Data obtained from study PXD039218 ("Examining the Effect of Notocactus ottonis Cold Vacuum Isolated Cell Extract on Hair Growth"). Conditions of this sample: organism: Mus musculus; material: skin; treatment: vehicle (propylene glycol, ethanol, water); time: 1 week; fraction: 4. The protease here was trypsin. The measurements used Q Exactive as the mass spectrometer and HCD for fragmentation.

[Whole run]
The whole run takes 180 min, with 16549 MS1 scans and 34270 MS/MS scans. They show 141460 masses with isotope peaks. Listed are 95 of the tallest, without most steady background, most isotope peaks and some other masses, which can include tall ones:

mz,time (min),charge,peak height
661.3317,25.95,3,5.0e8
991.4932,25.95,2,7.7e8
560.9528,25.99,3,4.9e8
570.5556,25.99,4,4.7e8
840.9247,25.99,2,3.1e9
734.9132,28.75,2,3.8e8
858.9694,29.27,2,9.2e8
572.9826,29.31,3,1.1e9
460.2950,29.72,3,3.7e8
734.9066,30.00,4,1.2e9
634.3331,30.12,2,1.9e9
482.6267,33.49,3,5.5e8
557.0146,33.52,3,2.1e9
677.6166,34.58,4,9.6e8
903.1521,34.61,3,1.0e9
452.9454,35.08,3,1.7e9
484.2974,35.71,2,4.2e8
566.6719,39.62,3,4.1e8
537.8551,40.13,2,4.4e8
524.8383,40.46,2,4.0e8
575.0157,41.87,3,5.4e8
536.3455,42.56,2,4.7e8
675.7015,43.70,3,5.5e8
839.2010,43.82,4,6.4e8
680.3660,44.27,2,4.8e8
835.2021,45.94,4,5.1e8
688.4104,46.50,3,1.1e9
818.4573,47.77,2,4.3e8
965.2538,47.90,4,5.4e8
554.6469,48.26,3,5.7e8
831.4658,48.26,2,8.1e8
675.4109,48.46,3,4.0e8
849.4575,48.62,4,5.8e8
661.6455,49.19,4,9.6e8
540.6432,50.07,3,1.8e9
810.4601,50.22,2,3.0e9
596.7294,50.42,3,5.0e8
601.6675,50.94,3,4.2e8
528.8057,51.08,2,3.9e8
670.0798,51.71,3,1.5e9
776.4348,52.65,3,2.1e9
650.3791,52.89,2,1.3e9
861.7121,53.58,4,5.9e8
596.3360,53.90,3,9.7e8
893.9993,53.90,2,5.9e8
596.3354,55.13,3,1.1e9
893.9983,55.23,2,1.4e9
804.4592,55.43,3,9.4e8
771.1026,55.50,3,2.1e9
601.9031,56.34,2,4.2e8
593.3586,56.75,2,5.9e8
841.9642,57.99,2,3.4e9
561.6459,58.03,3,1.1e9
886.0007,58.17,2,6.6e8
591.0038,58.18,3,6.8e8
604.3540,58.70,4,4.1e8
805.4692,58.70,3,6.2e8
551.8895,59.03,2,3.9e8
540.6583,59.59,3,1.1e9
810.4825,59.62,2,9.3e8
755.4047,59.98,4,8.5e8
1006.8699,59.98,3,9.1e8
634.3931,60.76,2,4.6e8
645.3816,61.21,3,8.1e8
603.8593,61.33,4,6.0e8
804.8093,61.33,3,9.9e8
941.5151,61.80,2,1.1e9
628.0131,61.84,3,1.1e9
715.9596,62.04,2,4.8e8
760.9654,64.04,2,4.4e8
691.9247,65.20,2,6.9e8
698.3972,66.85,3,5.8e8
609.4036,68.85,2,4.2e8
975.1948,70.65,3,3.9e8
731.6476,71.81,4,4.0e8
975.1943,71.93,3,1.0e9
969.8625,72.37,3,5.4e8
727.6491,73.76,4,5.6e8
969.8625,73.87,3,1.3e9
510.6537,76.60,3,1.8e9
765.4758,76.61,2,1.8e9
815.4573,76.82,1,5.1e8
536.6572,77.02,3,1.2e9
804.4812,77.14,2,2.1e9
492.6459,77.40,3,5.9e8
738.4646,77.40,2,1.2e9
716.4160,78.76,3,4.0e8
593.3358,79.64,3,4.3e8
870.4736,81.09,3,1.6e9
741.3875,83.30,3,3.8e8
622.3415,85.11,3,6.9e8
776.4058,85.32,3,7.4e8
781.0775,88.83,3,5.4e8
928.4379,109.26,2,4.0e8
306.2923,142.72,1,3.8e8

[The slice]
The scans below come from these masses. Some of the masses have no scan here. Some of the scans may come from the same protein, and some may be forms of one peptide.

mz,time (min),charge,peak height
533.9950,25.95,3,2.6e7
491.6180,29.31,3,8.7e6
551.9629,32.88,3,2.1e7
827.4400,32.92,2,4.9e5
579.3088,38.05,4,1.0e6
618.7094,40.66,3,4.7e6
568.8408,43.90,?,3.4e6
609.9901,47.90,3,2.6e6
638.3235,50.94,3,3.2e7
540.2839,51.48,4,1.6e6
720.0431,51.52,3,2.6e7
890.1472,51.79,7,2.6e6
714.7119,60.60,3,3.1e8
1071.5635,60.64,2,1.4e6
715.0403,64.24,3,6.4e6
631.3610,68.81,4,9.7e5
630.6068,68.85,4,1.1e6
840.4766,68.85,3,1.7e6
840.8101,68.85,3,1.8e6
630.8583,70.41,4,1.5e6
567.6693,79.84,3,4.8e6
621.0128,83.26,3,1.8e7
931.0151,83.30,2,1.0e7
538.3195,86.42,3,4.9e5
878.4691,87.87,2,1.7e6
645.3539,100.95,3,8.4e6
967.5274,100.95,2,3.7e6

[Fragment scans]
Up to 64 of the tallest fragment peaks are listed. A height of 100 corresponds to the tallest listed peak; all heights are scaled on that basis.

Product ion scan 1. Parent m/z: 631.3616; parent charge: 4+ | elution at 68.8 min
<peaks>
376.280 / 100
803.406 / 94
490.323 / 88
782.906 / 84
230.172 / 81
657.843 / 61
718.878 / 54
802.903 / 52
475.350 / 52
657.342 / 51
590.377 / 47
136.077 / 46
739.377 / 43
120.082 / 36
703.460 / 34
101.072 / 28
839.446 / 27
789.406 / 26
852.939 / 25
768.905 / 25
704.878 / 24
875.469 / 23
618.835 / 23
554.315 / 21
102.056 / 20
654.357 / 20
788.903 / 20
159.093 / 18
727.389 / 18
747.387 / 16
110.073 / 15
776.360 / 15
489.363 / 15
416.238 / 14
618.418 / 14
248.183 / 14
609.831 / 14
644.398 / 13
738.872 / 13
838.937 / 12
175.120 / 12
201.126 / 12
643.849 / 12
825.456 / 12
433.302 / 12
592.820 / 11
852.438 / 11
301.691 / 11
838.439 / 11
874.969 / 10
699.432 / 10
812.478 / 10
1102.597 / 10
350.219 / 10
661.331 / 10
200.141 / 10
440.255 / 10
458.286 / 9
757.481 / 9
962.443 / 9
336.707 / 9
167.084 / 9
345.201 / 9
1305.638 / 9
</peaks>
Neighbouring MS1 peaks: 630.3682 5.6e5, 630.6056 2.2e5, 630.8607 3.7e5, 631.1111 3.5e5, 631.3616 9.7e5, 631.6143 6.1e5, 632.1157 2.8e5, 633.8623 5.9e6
Putative IDs:
1) [+229.1629]-ADLERQNQEYQVLLDVK[+229.1629] with an M+3 precursor | firm, 98%
Ion assignments: [(376.280, "y(1)"), (803.406, "b(11)++ iso1"), (230.172, "tag ion"), (657.843, "b(9)++ iso1"), (802.903, "b(11)++"), (475.350, "y(2)"), (657.342, "b(9)++"), (590.377, "y(3)"), (136.077, "imm Y"), (739.377, "b(10)++ iso1"), (703.460, "y(4)"), (101.072, "imm Q"), (852.939, "b(12)++ iso1"), (102.056, "imm E"), (416.238, "b(2)"), (738.872, "b(10)++"), (592.820, "b(8)++"), (852.438, "b(12)++")]

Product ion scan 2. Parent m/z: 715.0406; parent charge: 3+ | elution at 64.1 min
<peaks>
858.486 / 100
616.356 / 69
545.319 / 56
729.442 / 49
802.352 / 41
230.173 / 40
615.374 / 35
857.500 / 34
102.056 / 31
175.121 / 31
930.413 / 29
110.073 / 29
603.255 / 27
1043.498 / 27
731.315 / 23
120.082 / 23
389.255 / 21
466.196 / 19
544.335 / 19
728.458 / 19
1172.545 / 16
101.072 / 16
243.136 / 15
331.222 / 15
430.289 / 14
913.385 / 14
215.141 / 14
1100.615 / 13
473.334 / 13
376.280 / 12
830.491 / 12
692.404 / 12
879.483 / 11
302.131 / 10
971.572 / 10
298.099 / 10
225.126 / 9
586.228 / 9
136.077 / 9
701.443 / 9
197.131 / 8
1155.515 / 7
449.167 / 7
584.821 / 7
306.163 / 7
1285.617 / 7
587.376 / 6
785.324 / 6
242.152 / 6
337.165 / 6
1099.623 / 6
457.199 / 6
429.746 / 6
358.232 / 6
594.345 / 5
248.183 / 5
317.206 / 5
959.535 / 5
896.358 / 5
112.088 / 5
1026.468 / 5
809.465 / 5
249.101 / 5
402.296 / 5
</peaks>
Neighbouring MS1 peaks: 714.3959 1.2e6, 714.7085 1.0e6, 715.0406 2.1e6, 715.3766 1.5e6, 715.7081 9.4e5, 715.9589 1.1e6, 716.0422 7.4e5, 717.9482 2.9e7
Putative IDs:
1) [+229.1629]-TVN[+0.9840]ALEIELQAQHC[+57.0215]MR | firm, 98%
Ion assignments: [(858.486, "b(6)"), (616.356, "b(4)"), (545.319, "b(3)"), (729.442, "b(5)"), (802.352, "y(6)"), (230.173, "tag ion"), (102.056, "imm E"), (175.121, "y(1)"), (930.413, "y(7)"), (110.073, "imm H"), (603.255, "y(4)"), (1043.498, "y(8)"), (731.315, "y(5)"), (466.196, "y(3)"), (1172.545, "y(9)"), (101.072, "imm Q"), (243.136, "internal LE"), (331.222, "b(1)"), (430.289, "b(2)"), (913.385, "y(7)-NH3"), (215.141, "internal LE-CO"), (1100.615, "b(8)"), (830.491, "a(6)"), (302.131, "y(4)++"), (971.572, "b(7)"), (298.099, "internal HC[+57.0215]"), (225.126, "internal LE-H2O"), (586.228, "y(4)-NH3"), (701.443, "a(5)"), (1155.515, "y(9)-NH3"), (449.167, "y(3)-NH3"), (306.163, "y(2)"), (1285.617, "y(10)"), (785.324, "y(6)-NH3"), (242.152, "internal LQ"), (337.165, "internal AQH"), (457.199, "y(7)-NH3++"), (112.088, "imm R-NH3"), (1026.468, "y(8)-NH3"), (402.296, "a(2)")]

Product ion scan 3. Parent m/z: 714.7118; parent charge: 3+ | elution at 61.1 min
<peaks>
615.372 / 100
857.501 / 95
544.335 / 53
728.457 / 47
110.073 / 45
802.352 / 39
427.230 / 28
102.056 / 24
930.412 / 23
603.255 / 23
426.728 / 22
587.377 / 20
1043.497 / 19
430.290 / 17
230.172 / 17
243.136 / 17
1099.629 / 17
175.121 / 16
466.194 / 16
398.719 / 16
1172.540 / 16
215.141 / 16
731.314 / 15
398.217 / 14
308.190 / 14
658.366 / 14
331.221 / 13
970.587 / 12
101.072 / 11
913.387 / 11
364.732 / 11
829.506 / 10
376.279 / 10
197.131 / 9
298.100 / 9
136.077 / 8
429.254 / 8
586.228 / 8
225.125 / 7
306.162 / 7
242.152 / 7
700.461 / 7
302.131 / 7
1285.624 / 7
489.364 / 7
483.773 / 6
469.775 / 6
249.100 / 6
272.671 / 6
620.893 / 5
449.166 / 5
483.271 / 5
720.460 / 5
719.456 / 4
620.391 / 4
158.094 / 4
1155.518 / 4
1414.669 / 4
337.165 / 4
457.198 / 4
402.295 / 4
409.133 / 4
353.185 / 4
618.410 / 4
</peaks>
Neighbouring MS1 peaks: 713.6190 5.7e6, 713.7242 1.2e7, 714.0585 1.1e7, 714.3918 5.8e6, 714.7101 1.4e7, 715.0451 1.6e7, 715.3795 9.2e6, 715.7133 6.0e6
Compared with scan 2, the neutral mass is about 0.99 Da lighter. Shared peaks include scan 2's y(4), y(4)++, y(5), y(6), y(7), y(8), y(9) and y(10). Shifted by that mass: scan 2's b(3) to 544.335, b(4) to 615.372, b(5) to 728.457, b(6) to 857.501, b(7) to 970.587.
Putative IDs:
1) [+229.1629]-TVNALEIELQAQHC[+57.0215]MR | firm, 99%
Ion assignments: [(615.372, "b(4)"), (857.501, "b(6)"), (544.335, "b(3)"), (728.457, "b(5)"), (110.073, "imm H"), (802.352, "y(6)"), (102.056, "imm E"), (930.412, "y(7)"), (603.255, "y(4)"), (587.377, "a(4)"), (1043.497, "y(8)"), (430.290, "b(2)"), (230.172, "tag ion"), (243.136, "internal LE"), (1099.629, "b(8)"), (175.121, "y(1)"), (466.194, "y(3)"), (1172.540, "y(9)"), (215.141, "internal LE-CO"), (731.314, "y(5)"), (331.221, "b(1)"), (970.587, "b(7)"), (101.072, "imm Q"), (913.387, "y(7)-NH3"), (829.506, "a(6)"), (298.100, "internal HC[+57.0215]"), (586.228, "y(4)-NH3"), (225.125, "internal LE-H2O"), (306.162, "y(2)"), (242.152, "internal LQ"), (700.461, "a(5)"), (302.131, "y(4)++"), (1285.624, "y(10)"), (449.166, "y(3)-NH3"), (158.094, "y(1)-NH3"), (1155.518, "y(9)-NH3"), (1414.669, "y(11)"), (337.165, "internal AQH"), (457.198, "y(7)-NH3++"), (402.295, "a(2)")]

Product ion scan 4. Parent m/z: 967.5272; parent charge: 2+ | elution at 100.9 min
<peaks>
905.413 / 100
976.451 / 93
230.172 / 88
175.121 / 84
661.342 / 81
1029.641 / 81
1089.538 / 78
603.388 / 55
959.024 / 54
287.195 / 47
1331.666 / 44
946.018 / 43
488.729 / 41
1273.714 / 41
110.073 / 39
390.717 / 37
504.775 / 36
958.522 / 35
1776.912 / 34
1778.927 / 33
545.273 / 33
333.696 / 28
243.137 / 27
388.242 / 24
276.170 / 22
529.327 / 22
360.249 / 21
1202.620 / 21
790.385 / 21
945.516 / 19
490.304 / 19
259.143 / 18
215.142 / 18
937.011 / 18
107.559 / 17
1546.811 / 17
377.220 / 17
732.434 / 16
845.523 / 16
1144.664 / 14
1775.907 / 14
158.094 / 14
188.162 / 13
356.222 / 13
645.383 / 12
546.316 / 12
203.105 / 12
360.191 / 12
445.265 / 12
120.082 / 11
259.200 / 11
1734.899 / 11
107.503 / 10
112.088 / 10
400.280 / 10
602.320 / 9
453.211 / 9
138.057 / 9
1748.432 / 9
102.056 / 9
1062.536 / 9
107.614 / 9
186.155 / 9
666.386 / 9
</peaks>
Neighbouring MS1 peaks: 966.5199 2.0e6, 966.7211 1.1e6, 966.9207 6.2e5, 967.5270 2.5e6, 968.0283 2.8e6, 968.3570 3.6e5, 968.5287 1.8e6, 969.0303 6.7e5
Putative IDs:
1) [+229.1629]-GTGTDEDALIEILTTR | firm, 99%
Ion assignments: [(905.413, "b(7)"), (976.451, "b(8)"), (230.172, "tag ion"), (175.121, "y(1)"), (661.342, "b(5)"), (1029.641, "y(9)"), (1089.538, "b(9)"), (603.388, "y(5)"), (959.024, "p-H2O++ iso1"), (287.195, "b(1)"), (1331.666, "b(11)"), (1273.714, "y(11)"), (958.522, "p-H2O++"), (243.137, "internal IE"), (388.242, "b(2)"), (276.170, "y(2)"), (360.249, "a(2)"), (1202.620, "b(10)"), (790.385, "b(6)"), (490.304, "y(4)"), (259.143, "y(2)-NH3"), (215.142, "internal LT"), (1546.811, "y(14)"), (377.220, "y(3)"), (732.434, "y(6)"), (845.523, "y(7)"), (1144.664, "y(10)"), (158.094, "y(1)-NH3"), (356.222, "internal LIE"), (546.316, "b(4)"), (203.105, "internal TT"), (360.191, "y(3)-NH3"), (445.265, "b(3)"), (259.200, "a(1)"), (112.088, "imm R-NH3"), (102.056, "imm E")]

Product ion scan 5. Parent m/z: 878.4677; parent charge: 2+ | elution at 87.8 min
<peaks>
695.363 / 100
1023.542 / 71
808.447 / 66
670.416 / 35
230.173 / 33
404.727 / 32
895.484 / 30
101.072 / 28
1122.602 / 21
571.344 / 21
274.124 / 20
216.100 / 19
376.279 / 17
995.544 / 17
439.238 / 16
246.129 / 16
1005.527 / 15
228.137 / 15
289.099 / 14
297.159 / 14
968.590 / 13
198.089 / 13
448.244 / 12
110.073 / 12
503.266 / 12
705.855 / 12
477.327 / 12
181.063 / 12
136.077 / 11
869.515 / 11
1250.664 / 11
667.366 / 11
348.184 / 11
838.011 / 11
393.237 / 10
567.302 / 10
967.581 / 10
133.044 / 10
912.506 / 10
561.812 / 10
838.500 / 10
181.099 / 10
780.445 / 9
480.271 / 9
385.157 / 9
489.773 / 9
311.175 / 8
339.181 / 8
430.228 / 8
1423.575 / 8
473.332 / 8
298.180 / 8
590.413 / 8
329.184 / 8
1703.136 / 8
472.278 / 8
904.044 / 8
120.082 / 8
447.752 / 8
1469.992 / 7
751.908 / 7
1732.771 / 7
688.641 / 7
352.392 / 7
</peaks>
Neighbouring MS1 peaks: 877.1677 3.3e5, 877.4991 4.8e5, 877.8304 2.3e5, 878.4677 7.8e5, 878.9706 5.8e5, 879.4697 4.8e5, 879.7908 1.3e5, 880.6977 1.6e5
Putative IDs:
1) [+229.1629]-YSSQLSQVQC[+57.0215]LIT | firm, 99%
Ion assignments: [(695.363, "b(4)"), (1023.542, "b(7)"), (808.447, "b(5)"), (230.173, "tag ion"), (895.484, "b(6)"), (101.072, "imm Q"), (1122.602, "b(8)"), (995.544, "a(7)"), (1005.527, "b(7)-H2O"), (136.077, "imm Y"), (1250.664, "b(9)"), (667.366, "a(4)"), (393.237, "b(1)"), (567.302, "b(3)"), (133.044, "imm C(cam)"), (480.271, "b(2)"), (311.175, "internal SQL-H2O"), (329.184, "internal SQL")]

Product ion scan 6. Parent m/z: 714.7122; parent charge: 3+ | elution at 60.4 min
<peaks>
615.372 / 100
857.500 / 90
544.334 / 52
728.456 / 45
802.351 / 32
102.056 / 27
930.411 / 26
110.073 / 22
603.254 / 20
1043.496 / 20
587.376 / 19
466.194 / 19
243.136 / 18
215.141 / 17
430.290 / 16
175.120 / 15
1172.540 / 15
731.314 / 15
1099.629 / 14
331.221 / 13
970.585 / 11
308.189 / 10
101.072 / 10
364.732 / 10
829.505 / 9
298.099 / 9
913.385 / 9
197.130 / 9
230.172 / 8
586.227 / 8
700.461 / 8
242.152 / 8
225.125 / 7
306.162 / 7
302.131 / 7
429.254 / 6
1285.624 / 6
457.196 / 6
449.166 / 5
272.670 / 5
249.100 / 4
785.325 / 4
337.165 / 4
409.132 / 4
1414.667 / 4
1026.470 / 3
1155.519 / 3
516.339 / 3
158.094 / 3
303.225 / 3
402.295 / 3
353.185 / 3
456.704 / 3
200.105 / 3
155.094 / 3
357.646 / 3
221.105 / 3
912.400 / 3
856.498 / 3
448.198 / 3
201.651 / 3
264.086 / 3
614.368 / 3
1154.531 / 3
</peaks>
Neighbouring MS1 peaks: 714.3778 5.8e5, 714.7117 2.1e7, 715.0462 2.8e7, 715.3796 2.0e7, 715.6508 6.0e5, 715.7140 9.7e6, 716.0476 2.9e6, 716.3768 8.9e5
Same precursor as scan 3. Recurring here: scan 3's y(4)++, y(5), y(6), y(7), y(8), y(9), y(10) and y(11).
Putative IDs:
1) [+229.1629]-TVNALEIELQAQHC[+57.0215]MR | firm, 99%
Ion assignments: [(615.372, "b(4)"), (857.500, "b(6)"), (544.334, "b(3)"), (728.456, "b(5)"), (802.351, "y(6)"), (102.056, "imm E"), (930.411, "y(7)"), (110.073, "imm H"), (603.254, "y(4)"), (1043.496, "y(8)"), (587.376, "a(4)"), (466.194, "y(3)"), (243.136, "internal LE"), (215.141, "internal LE-CO"), (430.290, "b(2)"), (175.120, "y(1)"), (1172.540, "y(9)"), (731.314, "y(5)"), (1099.629, "b(8)"), (331.221, "b(1)"), (970.585, "b(7)"), (101.072, "imm Q"), (829.505, "a(6)"), (298.099, "internal HC[+57.0215]"), (913.385, "y(7)-NH3"), (230.172, "tag ion"), (586.227, "y(4)-NH3"), (700.461, "a(5)"), (242.152, "internal LQ"), (225.125, "internal LE-H2O"), (306.162, "y(2)"), (302.131, "y(4)++"), (1285.624, "y(10)"), (457.196, "y(7)-NH3++"), (449.166, "y(3)-NH3"), (785.325, "y(6)-NH3"), (337.165, "internal AQH"), (1414.667, "y(11)"), (1026.470, "y(8)-NH3"), (1155.519, "y(9)-NH3"), (516.339, "a(3)"), (158.094, "y(1)-NH3"), (303.225, "a(1)"), (402.295, "a(2)"), (200.105, "internal QA"), (357.646, "y(5)-NH3++"), (1154.531, "y(9)-H2O")]

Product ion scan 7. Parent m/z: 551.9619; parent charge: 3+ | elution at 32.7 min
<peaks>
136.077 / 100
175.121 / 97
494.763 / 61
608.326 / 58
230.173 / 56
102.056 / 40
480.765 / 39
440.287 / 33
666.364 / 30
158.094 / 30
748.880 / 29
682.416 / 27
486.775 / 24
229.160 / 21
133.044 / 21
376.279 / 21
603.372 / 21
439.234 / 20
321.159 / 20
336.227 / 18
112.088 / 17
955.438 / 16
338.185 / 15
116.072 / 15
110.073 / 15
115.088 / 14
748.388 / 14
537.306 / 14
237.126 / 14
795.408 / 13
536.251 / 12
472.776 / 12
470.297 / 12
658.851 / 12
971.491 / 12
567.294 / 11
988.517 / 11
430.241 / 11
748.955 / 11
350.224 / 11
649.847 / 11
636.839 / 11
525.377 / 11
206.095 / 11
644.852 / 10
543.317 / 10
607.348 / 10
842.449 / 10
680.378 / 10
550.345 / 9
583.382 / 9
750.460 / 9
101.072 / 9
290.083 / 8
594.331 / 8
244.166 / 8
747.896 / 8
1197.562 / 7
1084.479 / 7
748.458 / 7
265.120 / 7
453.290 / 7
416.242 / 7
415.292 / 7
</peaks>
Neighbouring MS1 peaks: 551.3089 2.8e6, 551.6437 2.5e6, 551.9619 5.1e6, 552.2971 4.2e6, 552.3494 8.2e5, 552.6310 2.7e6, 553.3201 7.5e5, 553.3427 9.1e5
Putative IDs:
1) [+229.1629]-ARLEC[+57.0215]EINTYR | firm, 99%
Ion assignments: [(136.077, "imm Y"), (175.121, "y(1)"), (494.763, "b(6)++"), (608.326, "b(8)++"), (230.173, "tag ion"), (102.056, "imm E"), (440.287, "b(2)-NH3"), (666.364, "y(5)"), (158.094, "y(1)-NH3"), (682.416, "b(4)-NH3"), (229.160, "b(2)++"), (133.044, "imm C(cam)"), (439.234, "y(3)"), (321.159, "y(2)-NH3"), (112.088, "imm R-NH3"), (955.438, "y(7)"), (338.185, "y(2)"), (237.126, "internal TY-CO"), (795.408, "y(6)"), (536.251, "y(4)-NH3"), (658.851, "b(9)++"), (971.491, "b(6)-NH3"), (988.517, "b(6)"), (430.241, "b(5)++"), (350.224, "b(4)++"), (649.847, "b(9)-H2O++"), (842.449, "b(5)-NH3"), (290.083, "internal EC[+57.0215]"), (1197.562, "y(9)"), (1084.479, "y(8)"), (265.120, "internal TY")]

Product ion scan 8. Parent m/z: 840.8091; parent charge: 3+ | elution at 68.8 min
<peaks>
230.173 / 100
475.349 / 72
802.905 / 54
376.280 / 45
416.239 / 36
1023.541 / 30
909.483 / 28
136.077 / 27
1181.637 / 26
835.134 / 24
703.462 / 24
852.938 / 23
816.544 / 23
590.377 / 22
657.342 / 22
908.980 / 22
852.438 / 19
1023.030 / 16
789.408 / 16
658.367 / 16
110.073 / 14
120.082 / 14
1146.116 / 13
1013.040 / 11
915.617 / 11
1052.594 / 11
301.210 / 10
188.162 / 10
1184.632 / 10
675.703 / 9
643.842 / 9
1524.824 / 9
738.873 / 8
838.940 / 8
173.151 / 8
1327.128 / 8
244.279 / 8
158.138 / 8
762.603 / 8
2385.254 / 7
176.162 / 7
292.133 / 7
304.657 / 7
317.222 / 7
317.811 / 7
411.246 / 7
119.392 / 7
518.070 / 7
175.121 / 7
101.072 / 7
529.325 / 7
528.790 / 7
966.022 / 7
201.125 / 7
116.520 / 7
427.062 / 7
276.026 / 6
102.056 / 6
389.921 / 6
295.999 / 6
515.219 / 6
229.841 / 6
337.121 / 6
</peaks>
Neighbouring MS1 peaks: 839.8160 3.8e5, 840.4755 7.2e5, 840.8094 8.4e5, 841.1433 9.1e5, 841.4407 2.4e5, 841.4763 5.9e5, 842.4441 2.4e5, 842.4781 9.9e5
Putative IDs:
1) [+229.1629]-ADLERQNQEYQVLLDVK[+229.1629] with an M+1 precursor | firm, 99%
Ion assignments: [(230.173, "tag ion"), (475.349, "y(2)"), (802.905, "b(11)++"), (376.280, "y(1)"), (416.239, "b(2)"), (1023.541, "b(15)++ iso1"), (909.483, "b(13)++ iso1"), (136.077, "imm Y"), (703.462, "y(4)"), (852.938, "b(12)++ iso1"), (816.544, "y(5)"), (590.377, "y(3)"), (657.342, "b(9)++"), (908.980, "b(13)++"), (852.438, "b(12)++"), (1023.030, "b(15)++"), (658.367, "b(4)"), (915.617, "y(6)"), (1052.594, "y(15)++"), (301.210, "b(1)"), (1184.632, "b(8)"), (738.873, "b(10)++"), (292.133, "internal YQ"), (101.072, "imm Q"), (529.325, "b(3)"), (528.790, "b(7)++"), (102.056, "imm E")]

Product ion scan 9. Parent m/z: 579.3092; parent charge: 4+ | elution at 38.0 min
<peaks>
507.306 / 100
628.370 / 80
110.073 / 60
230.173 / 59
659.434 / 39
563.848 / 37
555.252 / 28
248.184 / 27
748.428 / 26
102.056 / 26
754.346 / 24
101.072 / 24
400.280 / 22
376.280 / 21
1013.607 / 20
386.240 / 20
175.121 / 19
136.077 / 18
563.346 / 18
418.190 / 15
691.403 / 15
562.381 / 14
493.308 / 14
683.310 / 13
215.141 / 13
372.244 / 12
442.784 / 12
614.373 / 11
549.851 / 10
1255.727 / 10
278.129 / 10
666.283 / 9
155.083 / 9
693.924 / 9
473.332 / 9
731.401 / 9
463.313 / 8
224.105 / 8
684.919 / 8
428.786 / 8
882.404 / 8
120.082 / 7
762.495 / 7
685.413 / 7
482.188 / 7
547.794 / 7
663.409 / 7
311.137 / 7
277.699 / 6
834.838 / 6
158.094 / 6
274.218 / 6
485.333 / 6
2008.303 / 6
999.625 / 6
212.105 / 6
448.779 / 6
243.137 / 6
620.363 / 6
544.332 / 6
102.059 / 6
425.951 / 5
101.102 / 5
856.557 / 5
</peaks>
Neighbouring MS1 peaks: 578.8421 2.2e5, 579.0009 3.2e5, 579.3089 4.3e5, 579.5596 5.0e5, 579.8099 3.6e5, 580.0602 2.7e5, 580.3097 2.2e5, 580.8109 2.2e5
Putative IDs:
1) [+229.1629]-RTVNALEIELQAQHC[+57.0215]M[+15.9949]R | firm, 99%
Ion assignments: [(507.306, "b(7)++"), (628.370, "b(9)++"), (110.073, "imm H"), (230.173, "tag ion"), (563.848, "b(8)++"), (555.252, "y(4)-CH4SO"), (102.056, "imm E"), (754.346, "y(6)-CH4SO"), (101.072, "imm Q"), (1013.607, "b(7)"), (386.240, "b(5)++"), (175.121, "y(1)"), (418.190, "y(3)-CH4SO"), (683.310, "y(5)-CH4SO"), (442.784, "b(6)++"), (1255.727, "b(9)"), (684.919, "b(10)++"), (882.404, "y(7)-CH4SO"), (482.188, "y(3)"), (158.094, "y(1)-NH3")]

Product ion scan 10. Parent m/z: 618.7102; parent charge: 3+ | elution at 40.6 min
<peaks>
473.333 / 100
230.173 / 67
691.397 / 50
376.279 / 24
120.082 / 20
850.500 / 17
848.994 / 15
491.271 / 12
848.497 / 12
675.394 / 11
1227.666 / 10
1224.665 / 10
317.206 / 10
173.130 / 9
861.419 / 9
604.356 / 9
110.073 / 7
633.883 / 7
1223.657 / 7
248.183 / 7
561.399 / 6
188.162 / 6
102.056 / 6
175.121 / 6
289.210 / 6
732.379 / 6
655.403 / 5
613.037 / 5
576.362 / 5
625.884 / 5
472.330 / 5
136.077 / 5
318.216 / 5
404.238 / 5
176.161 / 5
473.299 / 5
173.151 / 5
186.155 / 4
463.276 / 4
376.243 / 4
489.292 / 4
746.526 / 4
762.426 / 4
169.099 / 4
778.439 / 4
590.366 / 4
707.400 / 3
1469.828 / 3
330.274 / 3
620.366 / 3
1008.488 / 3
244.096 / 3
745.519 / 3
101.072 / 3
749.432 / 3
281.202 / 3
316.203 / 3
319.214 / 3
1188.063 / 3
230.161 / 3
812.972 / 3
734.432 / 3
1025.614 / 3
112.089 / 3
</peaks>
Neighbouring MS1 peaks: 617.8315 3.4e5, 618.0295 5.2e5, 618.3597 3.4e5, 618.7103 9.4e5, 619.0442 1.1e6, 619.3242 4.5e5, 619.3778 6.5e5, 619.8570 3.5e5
Putative IDs:
1) [+229.1629]-SSSIASFK[+229.1629]DPK[+229.1629] | firm, 99%
Ion assignments: [(473.333, "y(2)"), (230.173, "tag ion"), (691.397, "b(9)++"), (376.279, "y(1)"), (120.082, "imm F"), (491.271, "b(3)"), (675.394, "b(5)"), (317.206, "b(1)"), (604.356, "b(4)"), (633.883, "b(8)++"), (289.210, "a(1)"), (613.037, "p-NH3+++"), (576.362, "a(4)"), (625.884, "y(7)++"), (404.238, "b(2)"), (473.299, "internal K[+229.1629]D"), (463.276, "a(3)"), (376.243, "a(2)"), (762.426, "b(6)"), (590.366, "y(6)++"), (707.400, "internal SFK[+229.1629]D"), (620.366, "internal FK[+229.1629]D"), (734.432, "a(6)")]

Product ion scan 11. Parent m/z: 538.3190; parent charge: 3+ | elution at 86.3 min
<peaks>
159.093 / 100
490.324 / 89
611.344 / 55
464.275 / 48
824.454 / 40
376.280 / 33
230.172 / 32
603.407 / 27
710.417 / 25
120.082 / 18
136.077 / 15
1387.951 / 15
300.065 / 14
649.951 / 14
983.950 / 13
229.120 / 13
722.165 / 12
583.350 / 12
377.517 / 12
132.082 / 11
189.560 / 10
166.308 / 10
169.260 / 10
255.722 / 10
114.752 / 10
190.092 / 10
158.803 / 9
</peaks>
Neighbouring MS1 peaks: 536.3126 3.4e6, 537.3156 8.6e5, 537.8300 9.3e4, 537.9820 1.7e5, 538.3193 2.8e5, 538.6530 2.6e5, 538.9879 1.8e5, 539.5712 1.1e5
Putative IDs:
1) [+229.1629]-YAFVNWINK[+229.1629] | firm, 99%
Ion assignments: [(159.093, "imm W"), (490.324, "y(2)"), (611.344, "b(3)"), (464.275, "b(2)"), (824.454, "b(5)"), (376.280, "y(1)"), (230.172, "tag ion"), (603.407, "y(3)"), (710.417, "b(4)"), (120.082, "imm F"), (136.077, "imm Y"), (583.350, "a(3)")]

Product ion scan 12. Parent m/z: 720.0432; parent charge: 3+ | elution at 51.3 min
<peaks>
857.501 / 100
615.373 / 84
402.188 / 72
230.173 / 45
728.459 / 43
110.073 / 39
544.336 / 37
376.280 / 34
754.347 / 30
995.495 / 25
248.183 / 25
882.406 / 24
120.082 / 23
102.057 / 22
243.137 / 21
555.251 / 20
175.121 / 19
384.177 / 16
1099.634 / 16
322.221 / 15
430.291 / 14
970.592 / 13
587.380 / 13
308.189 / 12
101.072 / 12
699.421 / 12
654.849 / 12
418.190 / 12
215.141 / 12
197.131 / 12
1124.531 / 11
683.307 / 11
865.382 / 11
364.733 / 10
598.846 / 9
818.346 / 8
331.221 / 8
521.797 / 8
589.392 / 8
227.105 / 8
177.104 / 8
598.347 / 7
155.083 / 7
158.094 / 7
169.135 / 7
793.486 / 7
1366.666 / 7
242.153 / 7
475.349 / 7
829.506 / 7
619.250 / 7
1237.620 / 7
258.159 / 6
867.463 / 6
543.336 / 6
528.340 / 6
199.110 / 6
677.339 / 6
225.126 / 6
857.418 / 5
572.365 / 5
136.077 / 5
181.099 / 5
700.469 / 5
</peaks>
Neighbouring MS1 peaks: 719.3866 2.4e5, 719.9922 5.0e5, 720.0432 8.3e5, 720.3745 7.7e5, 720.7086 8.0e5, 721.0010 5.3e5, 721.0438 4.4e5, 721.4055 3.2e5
Compared with scan 6, the neutral mass is about 15.99 Da heavier. The peaks in common include that scan's b(2), b(3), b(4), b(5), b(6), b(7), b(8) and y(1). Shifted by that mass: that scan's y(4) to 619.250, y(6) to 818.346.
Putative IDs:
1) [+229.1629]-TVNALEIELQAQHC[+57.0215]M[+15.9949]R | firm, 98%
Ion assignments: [(857.501, "b(6)"), (615.373, "b(4)"), (230.173, "tag ion"), (728.459, "b(5)"), (110.073, "imm H"), (544.336, "b(3)"), (754.347, "y(6)-CH4SO"), (995.495, "y(8)-CH4SO"), (882.406, "y(7)-CH4SO"), (102.057, "imm E"), (555.251, "y(4)-CH4SO"), (175.121, "y(1)"), (1099.634, "b(8)"), (430.291, "b(2)"), (970.592, "b(7)"), (587.380, "a(4)"), (101.072, "imm Q"), (418.190, "y(3)-CH4SO"), (1124.531, "y(9)-CH4SO"), (683.307, "y(5)-CH4SO"), (818.346, "y(6)"), (331.221, "b(1)"), (598.347, "b(4)-NH3"), (158.094, "y(1)-NH3"), (1366.666, "y(11)-CH4SO"), (829.506, "a(6)"), (619.250, "y(4)"), (1237.620, "y(10)-CH4SO"), (258.159, "y(2)-CH4SO")]

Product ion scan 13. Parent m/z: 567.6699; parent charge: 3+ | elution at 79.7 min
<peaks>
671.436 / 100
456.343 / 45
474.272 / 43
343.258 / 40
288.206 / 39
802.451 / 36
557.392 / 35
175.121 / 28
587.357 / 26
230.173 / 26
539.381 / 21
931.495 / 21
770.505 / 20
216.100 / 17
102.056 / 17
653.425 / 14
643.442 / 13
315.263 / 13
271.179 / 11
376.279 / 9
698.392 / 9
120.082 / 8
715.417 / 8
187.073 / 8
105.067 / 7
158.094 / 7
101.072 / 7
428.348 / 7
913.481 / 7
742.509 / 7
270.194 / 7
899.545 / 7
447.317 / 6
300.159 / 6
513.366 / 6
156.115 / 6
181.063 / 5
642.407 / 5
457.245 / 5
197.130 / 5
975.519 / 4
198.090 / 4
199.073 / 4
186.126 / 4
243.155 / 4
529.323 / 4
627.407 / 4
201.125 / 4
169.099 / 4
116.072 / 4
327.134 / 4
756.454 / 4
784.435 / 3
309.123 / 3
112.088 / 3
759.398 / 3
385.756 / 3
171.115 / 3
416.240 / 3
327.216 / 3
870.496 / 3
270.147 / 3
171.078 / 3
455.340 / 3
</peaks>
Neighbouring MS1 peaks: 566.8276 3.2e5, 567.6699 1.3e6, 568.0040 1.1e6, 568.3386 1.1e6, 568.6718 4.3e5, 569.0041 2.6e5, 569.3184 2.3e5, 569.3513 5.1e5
Putative IDs:
1) [+229.1629]-LITNVESQLGEIR | firm, 99%
Ion assignments: [(671.436, "b(4)"), (456.343, "b(2)"), (474.272, "y(4)"), (343.258, "b(1)"), (288.206, "y(2)"), (802.451, "y(7)"), (557.392, "b(3)"), (175.121, "y(1)"), (587.357, "y(5)"), (230.173, "tag ion"), (539.381, "b(3)-H2O"), (931.495, "y(8)"), (770.505, "b(5)"), (216.100, "internal TN"), (102.056, "imm E"), (653.425, "b(4)-H2O"), (643.442, "a(4)"), (315.263, "a(1)"), (271.179, "y(2)-NH3"), (698.392, "y(6)-NH3"), (715.417, "y(6)"), (187.073, "internal GE"), (158.094, "y(1)-NH3"), (101.072, "imm Q"), (428.348, "a(2)"), (913.481, "y(8)-H2O"), (742.509, "a(5)"), (270.194, "y(2)-H2O"), (899.545, "b(6)"), (300.159, "internal LGE"), (457.245, "y(4)-NH3"), (198.090, "internal TN-H2O"), (784.435, "y(7)-H2O"), (112.088, "imm R-NH3"), (171.115, "internal LG")]

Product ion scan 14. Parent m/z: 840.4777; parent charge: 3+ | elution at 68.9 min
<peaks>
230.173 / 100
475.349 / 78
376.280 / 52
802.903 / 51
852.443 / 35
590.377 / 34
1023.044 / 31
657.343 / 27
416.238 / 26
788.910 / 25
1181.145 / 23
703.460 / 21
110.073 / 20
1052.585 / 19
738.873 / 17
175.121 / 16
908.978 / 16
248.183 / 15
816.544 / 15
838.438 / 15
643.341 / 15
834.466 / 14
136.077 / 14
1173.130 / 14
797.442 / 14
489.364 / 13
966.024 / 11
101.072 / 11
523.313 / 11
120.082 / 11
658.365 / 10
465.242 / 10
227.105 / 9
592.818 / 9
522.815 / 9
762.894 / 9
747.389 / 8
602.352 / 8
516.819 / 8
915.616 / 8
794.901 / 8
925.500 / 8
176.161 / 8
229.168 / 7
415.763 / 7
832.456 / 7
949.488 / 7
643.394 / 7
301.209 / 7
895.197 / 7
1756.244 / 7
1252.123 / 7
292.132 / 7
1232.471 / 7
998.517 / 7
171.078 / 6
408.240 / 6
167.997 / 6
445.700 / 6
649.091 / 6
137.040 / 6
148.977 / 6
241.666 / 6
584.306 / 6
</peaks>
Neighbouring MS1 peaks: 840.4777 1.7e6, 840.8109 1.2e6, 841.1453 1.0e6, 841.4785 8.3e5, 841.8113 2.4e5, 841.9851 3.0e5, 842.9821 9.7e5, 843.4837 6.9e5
Putative IDs:
1) [+229.1629]-ADLERQNQEYQVLLDVK[+229.1629] | firm, 99%
Ion assignments: [(230.173, "tag ion"), (475.349, "y(2)"), (376.280, "y(1)"), (802.903, "b(11)++"), (852.443, "b(12)++"), (590.377, "y(3)"), (1023.044, "b(15)++"), (657.343, "b(9)++"), (416.238, "b(2)"), (703.460, "y(4)"), (1052.585, "y(15)++"), (738.873, "b(10)++"), (908.978, "b(13)++"), (816.544, "y(5)"), (834.466, "p-H2O+++"), (136.077, "imm Y"), (797.442, "b(5)-NH3"), (101.072, "imm Q"), (658.365, "b(4)"), (592.818, "b(8)++"), (915.616, "y(6)"), (925.500, "b(6)-NH3"), (301.209, "b(1)"), (292.132, "internal YQ"), (584.306, "b(8)-NH3++")]

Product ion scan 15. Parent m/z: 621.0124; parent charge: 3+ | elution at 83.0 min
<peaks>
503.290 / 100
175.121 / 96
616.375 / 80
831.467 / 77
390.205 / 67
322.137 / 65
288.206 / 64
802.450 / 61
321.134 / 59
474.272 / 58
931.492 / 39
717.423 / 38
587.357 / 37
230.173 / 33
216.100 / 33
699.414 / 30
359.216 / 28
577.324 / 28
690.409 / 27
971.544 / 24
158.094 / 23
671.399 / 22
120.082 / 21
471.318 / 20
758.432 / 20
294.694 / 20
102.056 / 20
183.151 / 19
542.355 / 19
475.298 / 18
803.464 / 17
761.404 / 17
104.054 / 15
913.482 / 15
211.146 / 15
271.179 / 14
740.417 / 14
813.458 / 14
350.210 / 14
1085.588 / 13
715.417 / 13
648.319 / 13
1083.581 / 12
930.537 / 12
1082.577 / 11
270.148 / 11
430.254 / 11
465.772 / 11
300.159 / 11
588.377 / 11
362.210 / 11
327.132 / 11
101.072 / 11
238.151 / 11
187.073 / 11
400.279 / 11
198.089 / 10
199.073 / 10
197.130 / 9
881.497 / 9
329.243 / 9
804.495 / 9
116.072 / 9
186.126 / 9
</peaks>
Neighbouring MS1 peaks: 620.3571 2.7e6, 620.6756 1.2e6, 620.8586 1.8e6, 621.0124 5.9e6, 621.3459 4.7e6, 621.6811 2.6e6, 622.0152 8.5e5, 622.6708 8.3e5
Relative to scan 13, the neutral mass is about 160.03 Da heavier. The peaks in common include that scan's y(1), y(2), y(4), y(5), y(6), y(7) and y(8). Shifted by that mass: scan 13's b(1) to 503.290 (b(2) here), b(2) to 616.375 (b(3) here), b(3) to 717.423 (b(4) here), b(4) to 831.467 (b(5) here), b(5) to 930.537 (b(6) here).
Putative IDs:
1) [+229.1629]-C[+57.0215]LITNVESQLGEIR | firm, 99%
Ion assignments: [(503.290, "b(2)"), (175.121, "y(1)"), (616.375, "b(3)"), (831.467, "b(5)"), (390.205, "b(1)"), (288.206, "y(2)"), (802.450, "y(7)"), (474.272, "y(4)"), (931.492, "y(8)"), (717.423, "b(4)"), (587.357, "y(5)"), (230.173, "tag ion"), (216.100, "internal TN"), (699.414, "b(4)-H2O"), (158.094, "y(1)-NH3"), (102.056, "imm E"), (475.298, "a(2)"), (913.482, "y(8)-H2O"), (271.179, "y(2)-NH3"), (813.458, "b(5)-H2O"), (715.417, "y(6)"), (930.537, "b(6)"), (300.159, "internal LGE"), (588.377, "a(3)"), (362.210, "a(1)"), (101.072, "imm Q"), (187.073, "internal GE"), (198.089, "internal TN-H2O")]

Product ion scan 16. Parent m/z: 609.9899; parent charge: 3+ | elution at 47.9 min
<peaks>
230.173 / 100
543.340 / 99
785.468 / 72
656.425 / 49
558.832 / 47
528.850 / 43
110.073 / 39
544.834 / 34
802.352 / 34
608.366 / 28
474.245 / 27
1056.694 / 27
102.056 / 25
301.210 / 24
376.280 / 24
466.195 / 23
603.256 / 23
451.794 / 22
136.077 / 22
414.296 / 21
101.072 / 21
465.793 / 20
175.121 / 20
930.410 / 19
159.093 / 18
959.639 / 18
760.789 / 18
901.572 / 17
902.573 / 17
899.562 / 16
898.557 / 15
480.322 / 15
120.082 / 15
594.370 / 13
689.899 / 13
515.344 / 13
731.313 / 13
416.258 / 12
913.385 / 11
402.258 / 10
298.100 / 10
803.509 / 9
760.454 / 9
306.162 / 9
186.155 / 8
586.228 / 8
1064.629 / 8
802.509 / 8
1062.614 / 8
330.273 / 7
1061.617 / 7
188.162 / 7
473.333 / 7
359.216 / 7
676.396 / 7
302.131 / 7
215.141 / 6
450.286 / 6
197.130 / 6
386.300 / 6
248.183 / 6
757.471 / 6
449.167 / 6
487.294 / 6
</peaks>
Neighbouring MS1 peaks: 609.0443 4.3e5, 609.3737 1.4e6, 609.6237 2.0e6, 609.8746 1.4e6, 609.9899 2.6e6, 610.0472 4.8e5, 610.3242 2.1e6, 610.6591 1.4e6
Compared with scan 3, this peptide measures about 314.17 Da lighter. Recurring here: scan 3's y(1), y(2), y(3), y(4), y(4)++, y(5), y(6) and y(7). Shifted by that mass: scan 3's b(4) to 301.210 (b(1) here), b(5) to 414.296 (b(2) here), b(6) to 543.340 (b(3) here), b(7) to 656.425 (b(4) here), b(8) to 785.468 (b(5) here).
Putative IDs:
1) [+229.1629]-ALEIELQAQHC[+57.0215]MR | firm, 99%
Ion assignments: [(230.173, "tag ion"), (543.340, "b(3)"), (785.468, "b(5)"), (656.425, "b(4)"), (110.073, "imm H"), (802.352, "y(6)"), (102.056, "imm E"), (301.210, "b(1)"), (466.195, "y(3)"), (603.256, "y(4)"), (414.296, "b(2)"), (101.072, "imm Q"), (175.121, "y(1)"), (930.410, "y(7)"), (899.562, "b(6) iso1"), (898.557, "b(6)"), (515.344, "a(3)"), (731.313, "y(5)"), (913.385, "y(7)-NH3"), (298.100, "internal HC[+57.0215]"), (306.162, "y(2)"), (586.228, "y(4)-NH3"), (302.131, "y(4)++"), (386.300, "a(2)"), (757.471, "a(5)"), (449.167, "y(3)-NH3")]

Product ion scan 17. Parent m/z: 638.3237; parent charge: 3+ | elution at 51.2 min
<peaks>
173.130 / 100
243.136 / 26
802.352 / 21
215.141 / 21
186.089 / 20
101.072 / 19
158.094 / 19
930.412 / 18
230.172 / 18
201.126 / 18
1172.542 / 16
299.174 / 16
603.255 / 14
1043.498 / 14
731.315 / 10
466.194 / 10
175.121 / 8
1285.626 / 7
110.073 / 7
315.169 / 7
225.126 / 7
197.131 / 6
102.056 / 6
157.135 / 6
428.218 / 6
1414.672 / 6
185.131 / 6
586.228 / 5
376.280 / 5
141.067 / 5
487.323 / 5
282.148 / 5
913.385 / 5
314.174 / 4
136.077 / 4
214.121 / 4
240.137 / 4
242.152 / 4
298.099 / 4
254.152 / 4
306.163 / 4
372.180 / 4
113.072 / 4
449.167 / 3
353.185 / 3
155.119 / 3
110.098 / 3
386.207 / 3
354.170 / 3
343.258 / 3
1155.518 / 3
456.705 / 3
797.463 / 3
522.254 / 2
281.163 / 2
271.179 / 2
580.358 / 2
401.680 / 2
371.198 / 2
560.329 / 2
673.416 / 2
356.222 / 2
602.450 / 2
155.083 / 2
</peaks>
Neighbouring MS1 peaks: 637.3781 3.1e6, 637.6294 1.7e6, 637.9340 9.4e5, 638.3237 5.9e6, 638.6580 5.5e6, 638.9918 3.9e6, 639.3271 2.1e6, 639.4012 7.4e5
Relative to scan 3, this peptide measures about 229.16 Da lighter. Shared peaks include that scan's y(4), y(5), y(6), y(7), y(8), y(9), y(10) and y(11). Moved by the same mass: scan 3's b(2) to 201.126, b(3) to 315.169, b(4) to 386.207.
Putative IDs:
1) TVNALEIELQAQHC[+57.0215]MR | firm, 99%
Ion assignments: [(173.130, "a(2)"), (243.136, "internal LE"), (802.352, "y(6)"), (215.141, "internal LE-CO"), (186.089, "internal NA"), (101.072, "imm Q"), (158.094, "y(1)-NH3"), (930.412, "y(7)"), (201.126, "b(2)"), (1172.542, "y(9)"), (299.174, "internal NAL"), (603.255, "y(4)"), (1043.498, "y(8)"), (731.315, "y(5)"), (466.194, "y(3)"), (175.121, "y(1)"), (1285.626, "y(10)"), (110.073, "imm H"), (315.169, "b(3)"), (225.126, "internal LE-H2O"), (102.056, "imm E"), (157.135, "internal AL-CO"), (428.218, "internal NALE"), (1414.672, "y(11)"), (185.131, "internal AL"), (586.228, "y(4)-NH3"), (913.385, "y(7)-NH3"), (314.174, "internal ALE"), (214.121, "internal VN"), (242.152, "internal LQ"), (298.099, "internal HC[+57.0215]"), (306.163, "y(2)"), (372.180, "internal EIE"), (449.167, "y(3)-NH3"), (353.185, "internal ELQ-H2O"), (386.207, "b(4)"), (354.170, "internal EIE-H2O"), (1155.518, "y(9)-NH3"), (522.254, "y(8)++"), (401.680, "y(6)++"), (371.198, "internal ELQ"), (356.222, "internal LEI")]

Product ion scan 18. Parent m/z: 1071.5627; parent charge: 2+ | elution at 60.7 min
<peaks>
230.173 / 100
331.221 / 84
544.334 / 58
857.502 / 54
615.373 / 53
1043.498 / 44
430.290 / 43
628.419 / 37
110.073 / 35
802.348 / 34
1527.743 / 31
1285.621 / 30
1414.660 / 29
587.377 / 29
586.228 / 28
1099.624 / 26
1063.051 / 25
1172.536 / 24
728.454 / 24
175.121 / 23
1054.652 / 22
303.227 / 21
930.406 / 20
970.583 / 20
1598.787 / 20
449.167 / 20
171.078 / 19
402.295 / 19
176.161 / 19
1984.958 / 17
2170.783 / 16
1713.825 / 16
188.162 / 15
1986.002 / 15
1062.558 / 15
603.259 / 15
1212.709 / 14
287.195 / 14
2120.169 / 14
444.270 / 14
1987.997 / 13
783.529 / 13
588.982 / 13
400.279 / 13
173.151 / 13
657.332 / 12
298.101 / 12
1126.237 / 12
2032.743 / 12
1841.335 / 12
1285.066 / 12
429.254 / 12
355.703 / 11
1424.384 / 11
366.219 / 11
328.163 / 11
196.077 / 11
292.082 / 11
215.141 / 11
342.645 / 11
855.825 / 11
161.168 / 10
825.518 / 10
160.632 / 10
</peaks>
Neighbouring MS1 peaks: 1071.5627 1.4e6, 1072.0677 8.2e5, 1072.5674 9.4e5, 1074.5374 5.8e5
Same neutral mass as scan 3, at another charge and at about the same time. Recurring here: that scan's y(1), y(4), y(6), y(7), y(8), y(9), y(10) and y(11).
Putative IDs:
1) [+229.1629]-TVNALEIELQAQHC[+57.0215]MR | firm, 99%
Ion assignments: [(230.173, "tag ion"), (331.221, "b(1)"), (544.334, "b(3)"), (857.502, "b(6)"), (615.373, "b(4)"), (1043.498, "y(8)"), (430.290, "b(2)"), (110.073, "imm H"), (802.348, "y(6)"), (1527.743, "y(12)"), (1285.621, "y(10)"), (1414.660, "y(11)"), (587.377, "a(4)"), (586.228, "y(4)-NH3"), (1099.624, "b(8)"), (1063.051, "p-NH3++"), (1172.536, "y(9)"), (728.454, "b(5)"), (175.121, "y(1)"), (303.227, "a(1)"), (930.406, "y(7)"), (970.583, "b(7)"), (1598.787, "y(13)"), (449.167, "y(3)-NH3"), (402.295, "a(2)"), (1062.558, "p-H2O++"), (603.259, "y(4)"), (1212.709, "b(9)"), (298.101, "internal HC[+57.0215]"), (328.163, "internal QAQ"), (292.082, "internal C[+57.0215]M")]

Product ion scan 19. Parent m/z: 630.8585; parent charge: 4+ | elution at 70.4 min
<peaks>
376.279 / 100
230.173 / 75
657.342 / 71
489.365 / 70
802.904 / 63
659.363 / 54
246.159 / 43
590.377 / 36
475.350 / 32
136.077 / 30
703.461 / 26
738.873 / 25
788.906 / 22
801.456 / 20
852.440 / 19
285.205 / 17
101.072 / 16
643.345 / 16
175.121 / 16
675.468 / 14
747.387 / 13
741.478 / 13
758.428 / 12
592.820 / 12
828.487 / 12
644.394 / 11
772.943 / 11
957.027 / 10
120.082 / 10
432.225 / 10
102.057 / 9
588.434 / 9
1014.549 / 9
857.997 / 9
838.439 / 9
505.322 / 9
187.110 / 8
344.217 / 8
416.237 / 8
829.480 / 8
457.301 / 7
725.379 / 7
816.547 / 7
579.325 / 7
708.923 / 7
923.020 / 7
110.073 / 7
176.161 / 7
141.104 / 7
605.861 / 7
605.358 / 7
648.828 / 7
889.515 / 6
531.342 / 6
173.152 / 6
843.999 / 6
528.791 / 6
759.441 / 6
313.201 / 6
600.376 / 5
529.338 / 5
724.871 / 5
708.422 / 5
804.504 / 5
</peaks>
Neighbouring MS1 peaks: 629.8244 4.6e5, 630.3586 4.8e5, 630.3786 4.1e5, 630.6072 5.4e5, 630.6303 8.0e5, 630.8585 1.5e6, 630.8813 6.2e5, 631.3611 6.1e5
Putative IDs:
1) [+229.1629]-ADLERQNQEYQVLLDVK[+229.1629] with an M+1 precursor | firm, 99%
Ion assignments: [(376.279, "y(1)"), (230.173, "tag ion"), (657.342, "b(9)++"), (802.904, "b(11)++"), (590.377, "y(3)"), (475.350, "y(2)"), (136.077, "imm Y"), (703.461, "y(4)"), (738.873, "b(10)++"), (852.440, "b(12)++"), (101.072, "imm Q"), (592.820, "b(8)++"), (102.057, "imm E"), (416.237, "b(2)"), (816.547, "y(5)"), (923.020, "y(13)-NH3++"), (648.828, "b(9)-NH3++"), (528.791, "b(7)++")]

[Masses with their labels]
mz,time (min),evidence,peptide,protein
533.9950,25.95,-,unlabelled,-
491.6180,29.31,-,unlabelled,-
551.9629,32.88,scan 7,[+229.1629]-ARLEC[+57.0215]EINTYR,Krt31 (or a close relative)
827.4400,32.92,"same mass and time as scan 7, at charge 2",[+229.1629]-ARLEC[+57.0215]EINTYR,Krt31 (or a close relative)
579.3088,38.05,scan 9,[+229.1629]-RTVNALEIELQAQHC[+57.0215]M[+15.9949]R,Krt31 (or a close relative)
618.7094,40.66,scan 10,[+229.1629]-SSSIASFK[+229.1629]DPK[+229.1629],Lcp1
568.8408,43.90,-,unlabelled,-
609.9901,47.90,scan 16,[+229.1629]-ALEIELQAQHC[+57.0215]MR,Krt31 (or a close relative)
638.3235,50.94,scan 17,TVNALEIELQAQHC[+57.0215]MR,Krt31 (or a close relative)
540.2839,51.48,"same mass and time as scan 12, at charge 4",[+229.1629]-TVNALEIELQAQHC[+57.0215]M[+15.9949]R,Krt31 (or a close relative)
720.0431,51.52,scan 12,[+229.1629]-TVNALEIELQAQHC[+57.0215]M[+15.9949]R,Krt31 (or a close relative)
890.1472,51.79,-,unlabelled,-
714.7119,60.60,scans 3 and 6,[+229.1629]-TVNALEIELQAQHC[+57.0215]MR,Krt31 (or a close relative)
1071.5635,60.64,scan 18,[+229.1629]-TVNALEIELQAQHC[+57.0215]MR,Krt31 (or a close relative)
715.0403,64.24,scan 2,[+229.1629]-TVN[+0.9840]ALEIELQAQHC[+57.0215]MR,Krt31 (or a close relative)
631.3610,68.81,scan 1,[+229.1629]-ADLERQNQEYQVLLDVK[+229.1629] with an M+3 precursor,Krt31 (or a close relative)
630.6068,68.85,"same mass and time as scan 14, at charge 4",[+229.1629]-ADLERQNQEYQVLLDVK[+229.1629],Krt31 (or a close relative)
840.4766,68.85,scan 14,[+229.1629]-ADLERQNQEYQVLLDVK[+229.1629],Krt31 (or a close relative)
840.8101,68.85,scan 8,[+229.1629]-ADLERQNQEYQVLLDVK[+229.1629] with an M+1 precursor,Krt31 (or a close relative)
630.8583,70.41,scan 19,[+229.1629]-ADLERQNQEYQVLLDVK[+229.1629] with an M+1 precursor,Krt31 (or a close relative)
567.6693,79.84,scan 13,[+229.1629]-LITNVESQLGEIR,Krt31 (or a close relative)
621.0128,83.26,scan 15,[+229.1629]-C[+57.0215]LITNVESQLGEIR,Krt31 (or a close relative)
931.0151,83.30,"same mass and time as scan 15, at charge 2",[+229.1629]-C[+57.0215]LITNVESQLGEIR,Krt31 (or a close relative)
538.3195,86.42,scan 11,[+229.1629]-YAFVNWINK[+229.1629],Lcp1 (or a close relative)
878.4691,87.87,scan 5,[+229.1629]-YSSQLSQVQC[+57.0215]LIT,Krt31 (or a close relative)
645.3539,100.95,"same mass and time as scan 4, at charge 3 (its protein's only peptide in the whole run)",[+229.1629]-GTGTDEDALIEILTTR,Anxa3 (rests on one peptide)
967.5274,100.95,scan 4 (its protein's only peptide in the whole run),[+229.1629]-GTGTDEDALIEILTTR,Anxa3 (rests on one peptide)

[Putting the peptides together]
- Scans 1, 2, 3, 5, 6, 7, 8, 9, 12, 13, 14, 15, 16, 17, 18 and 19: 8 peptides of Keratin, type I cuticular Ha1 (Krt31, Q61765, Mus musculus). These scans cover residues 277-293 and 307-357 of its 416 residues. Each could also come from a close relative.
- Scans 10 and 11: 2 peptides of Plastin-2 (Lcp1, Q61233, Mus musculus). These scans cover residues 124-132 and 535-545 of its 627 residues. 1 of the peptides could also come from a close relative.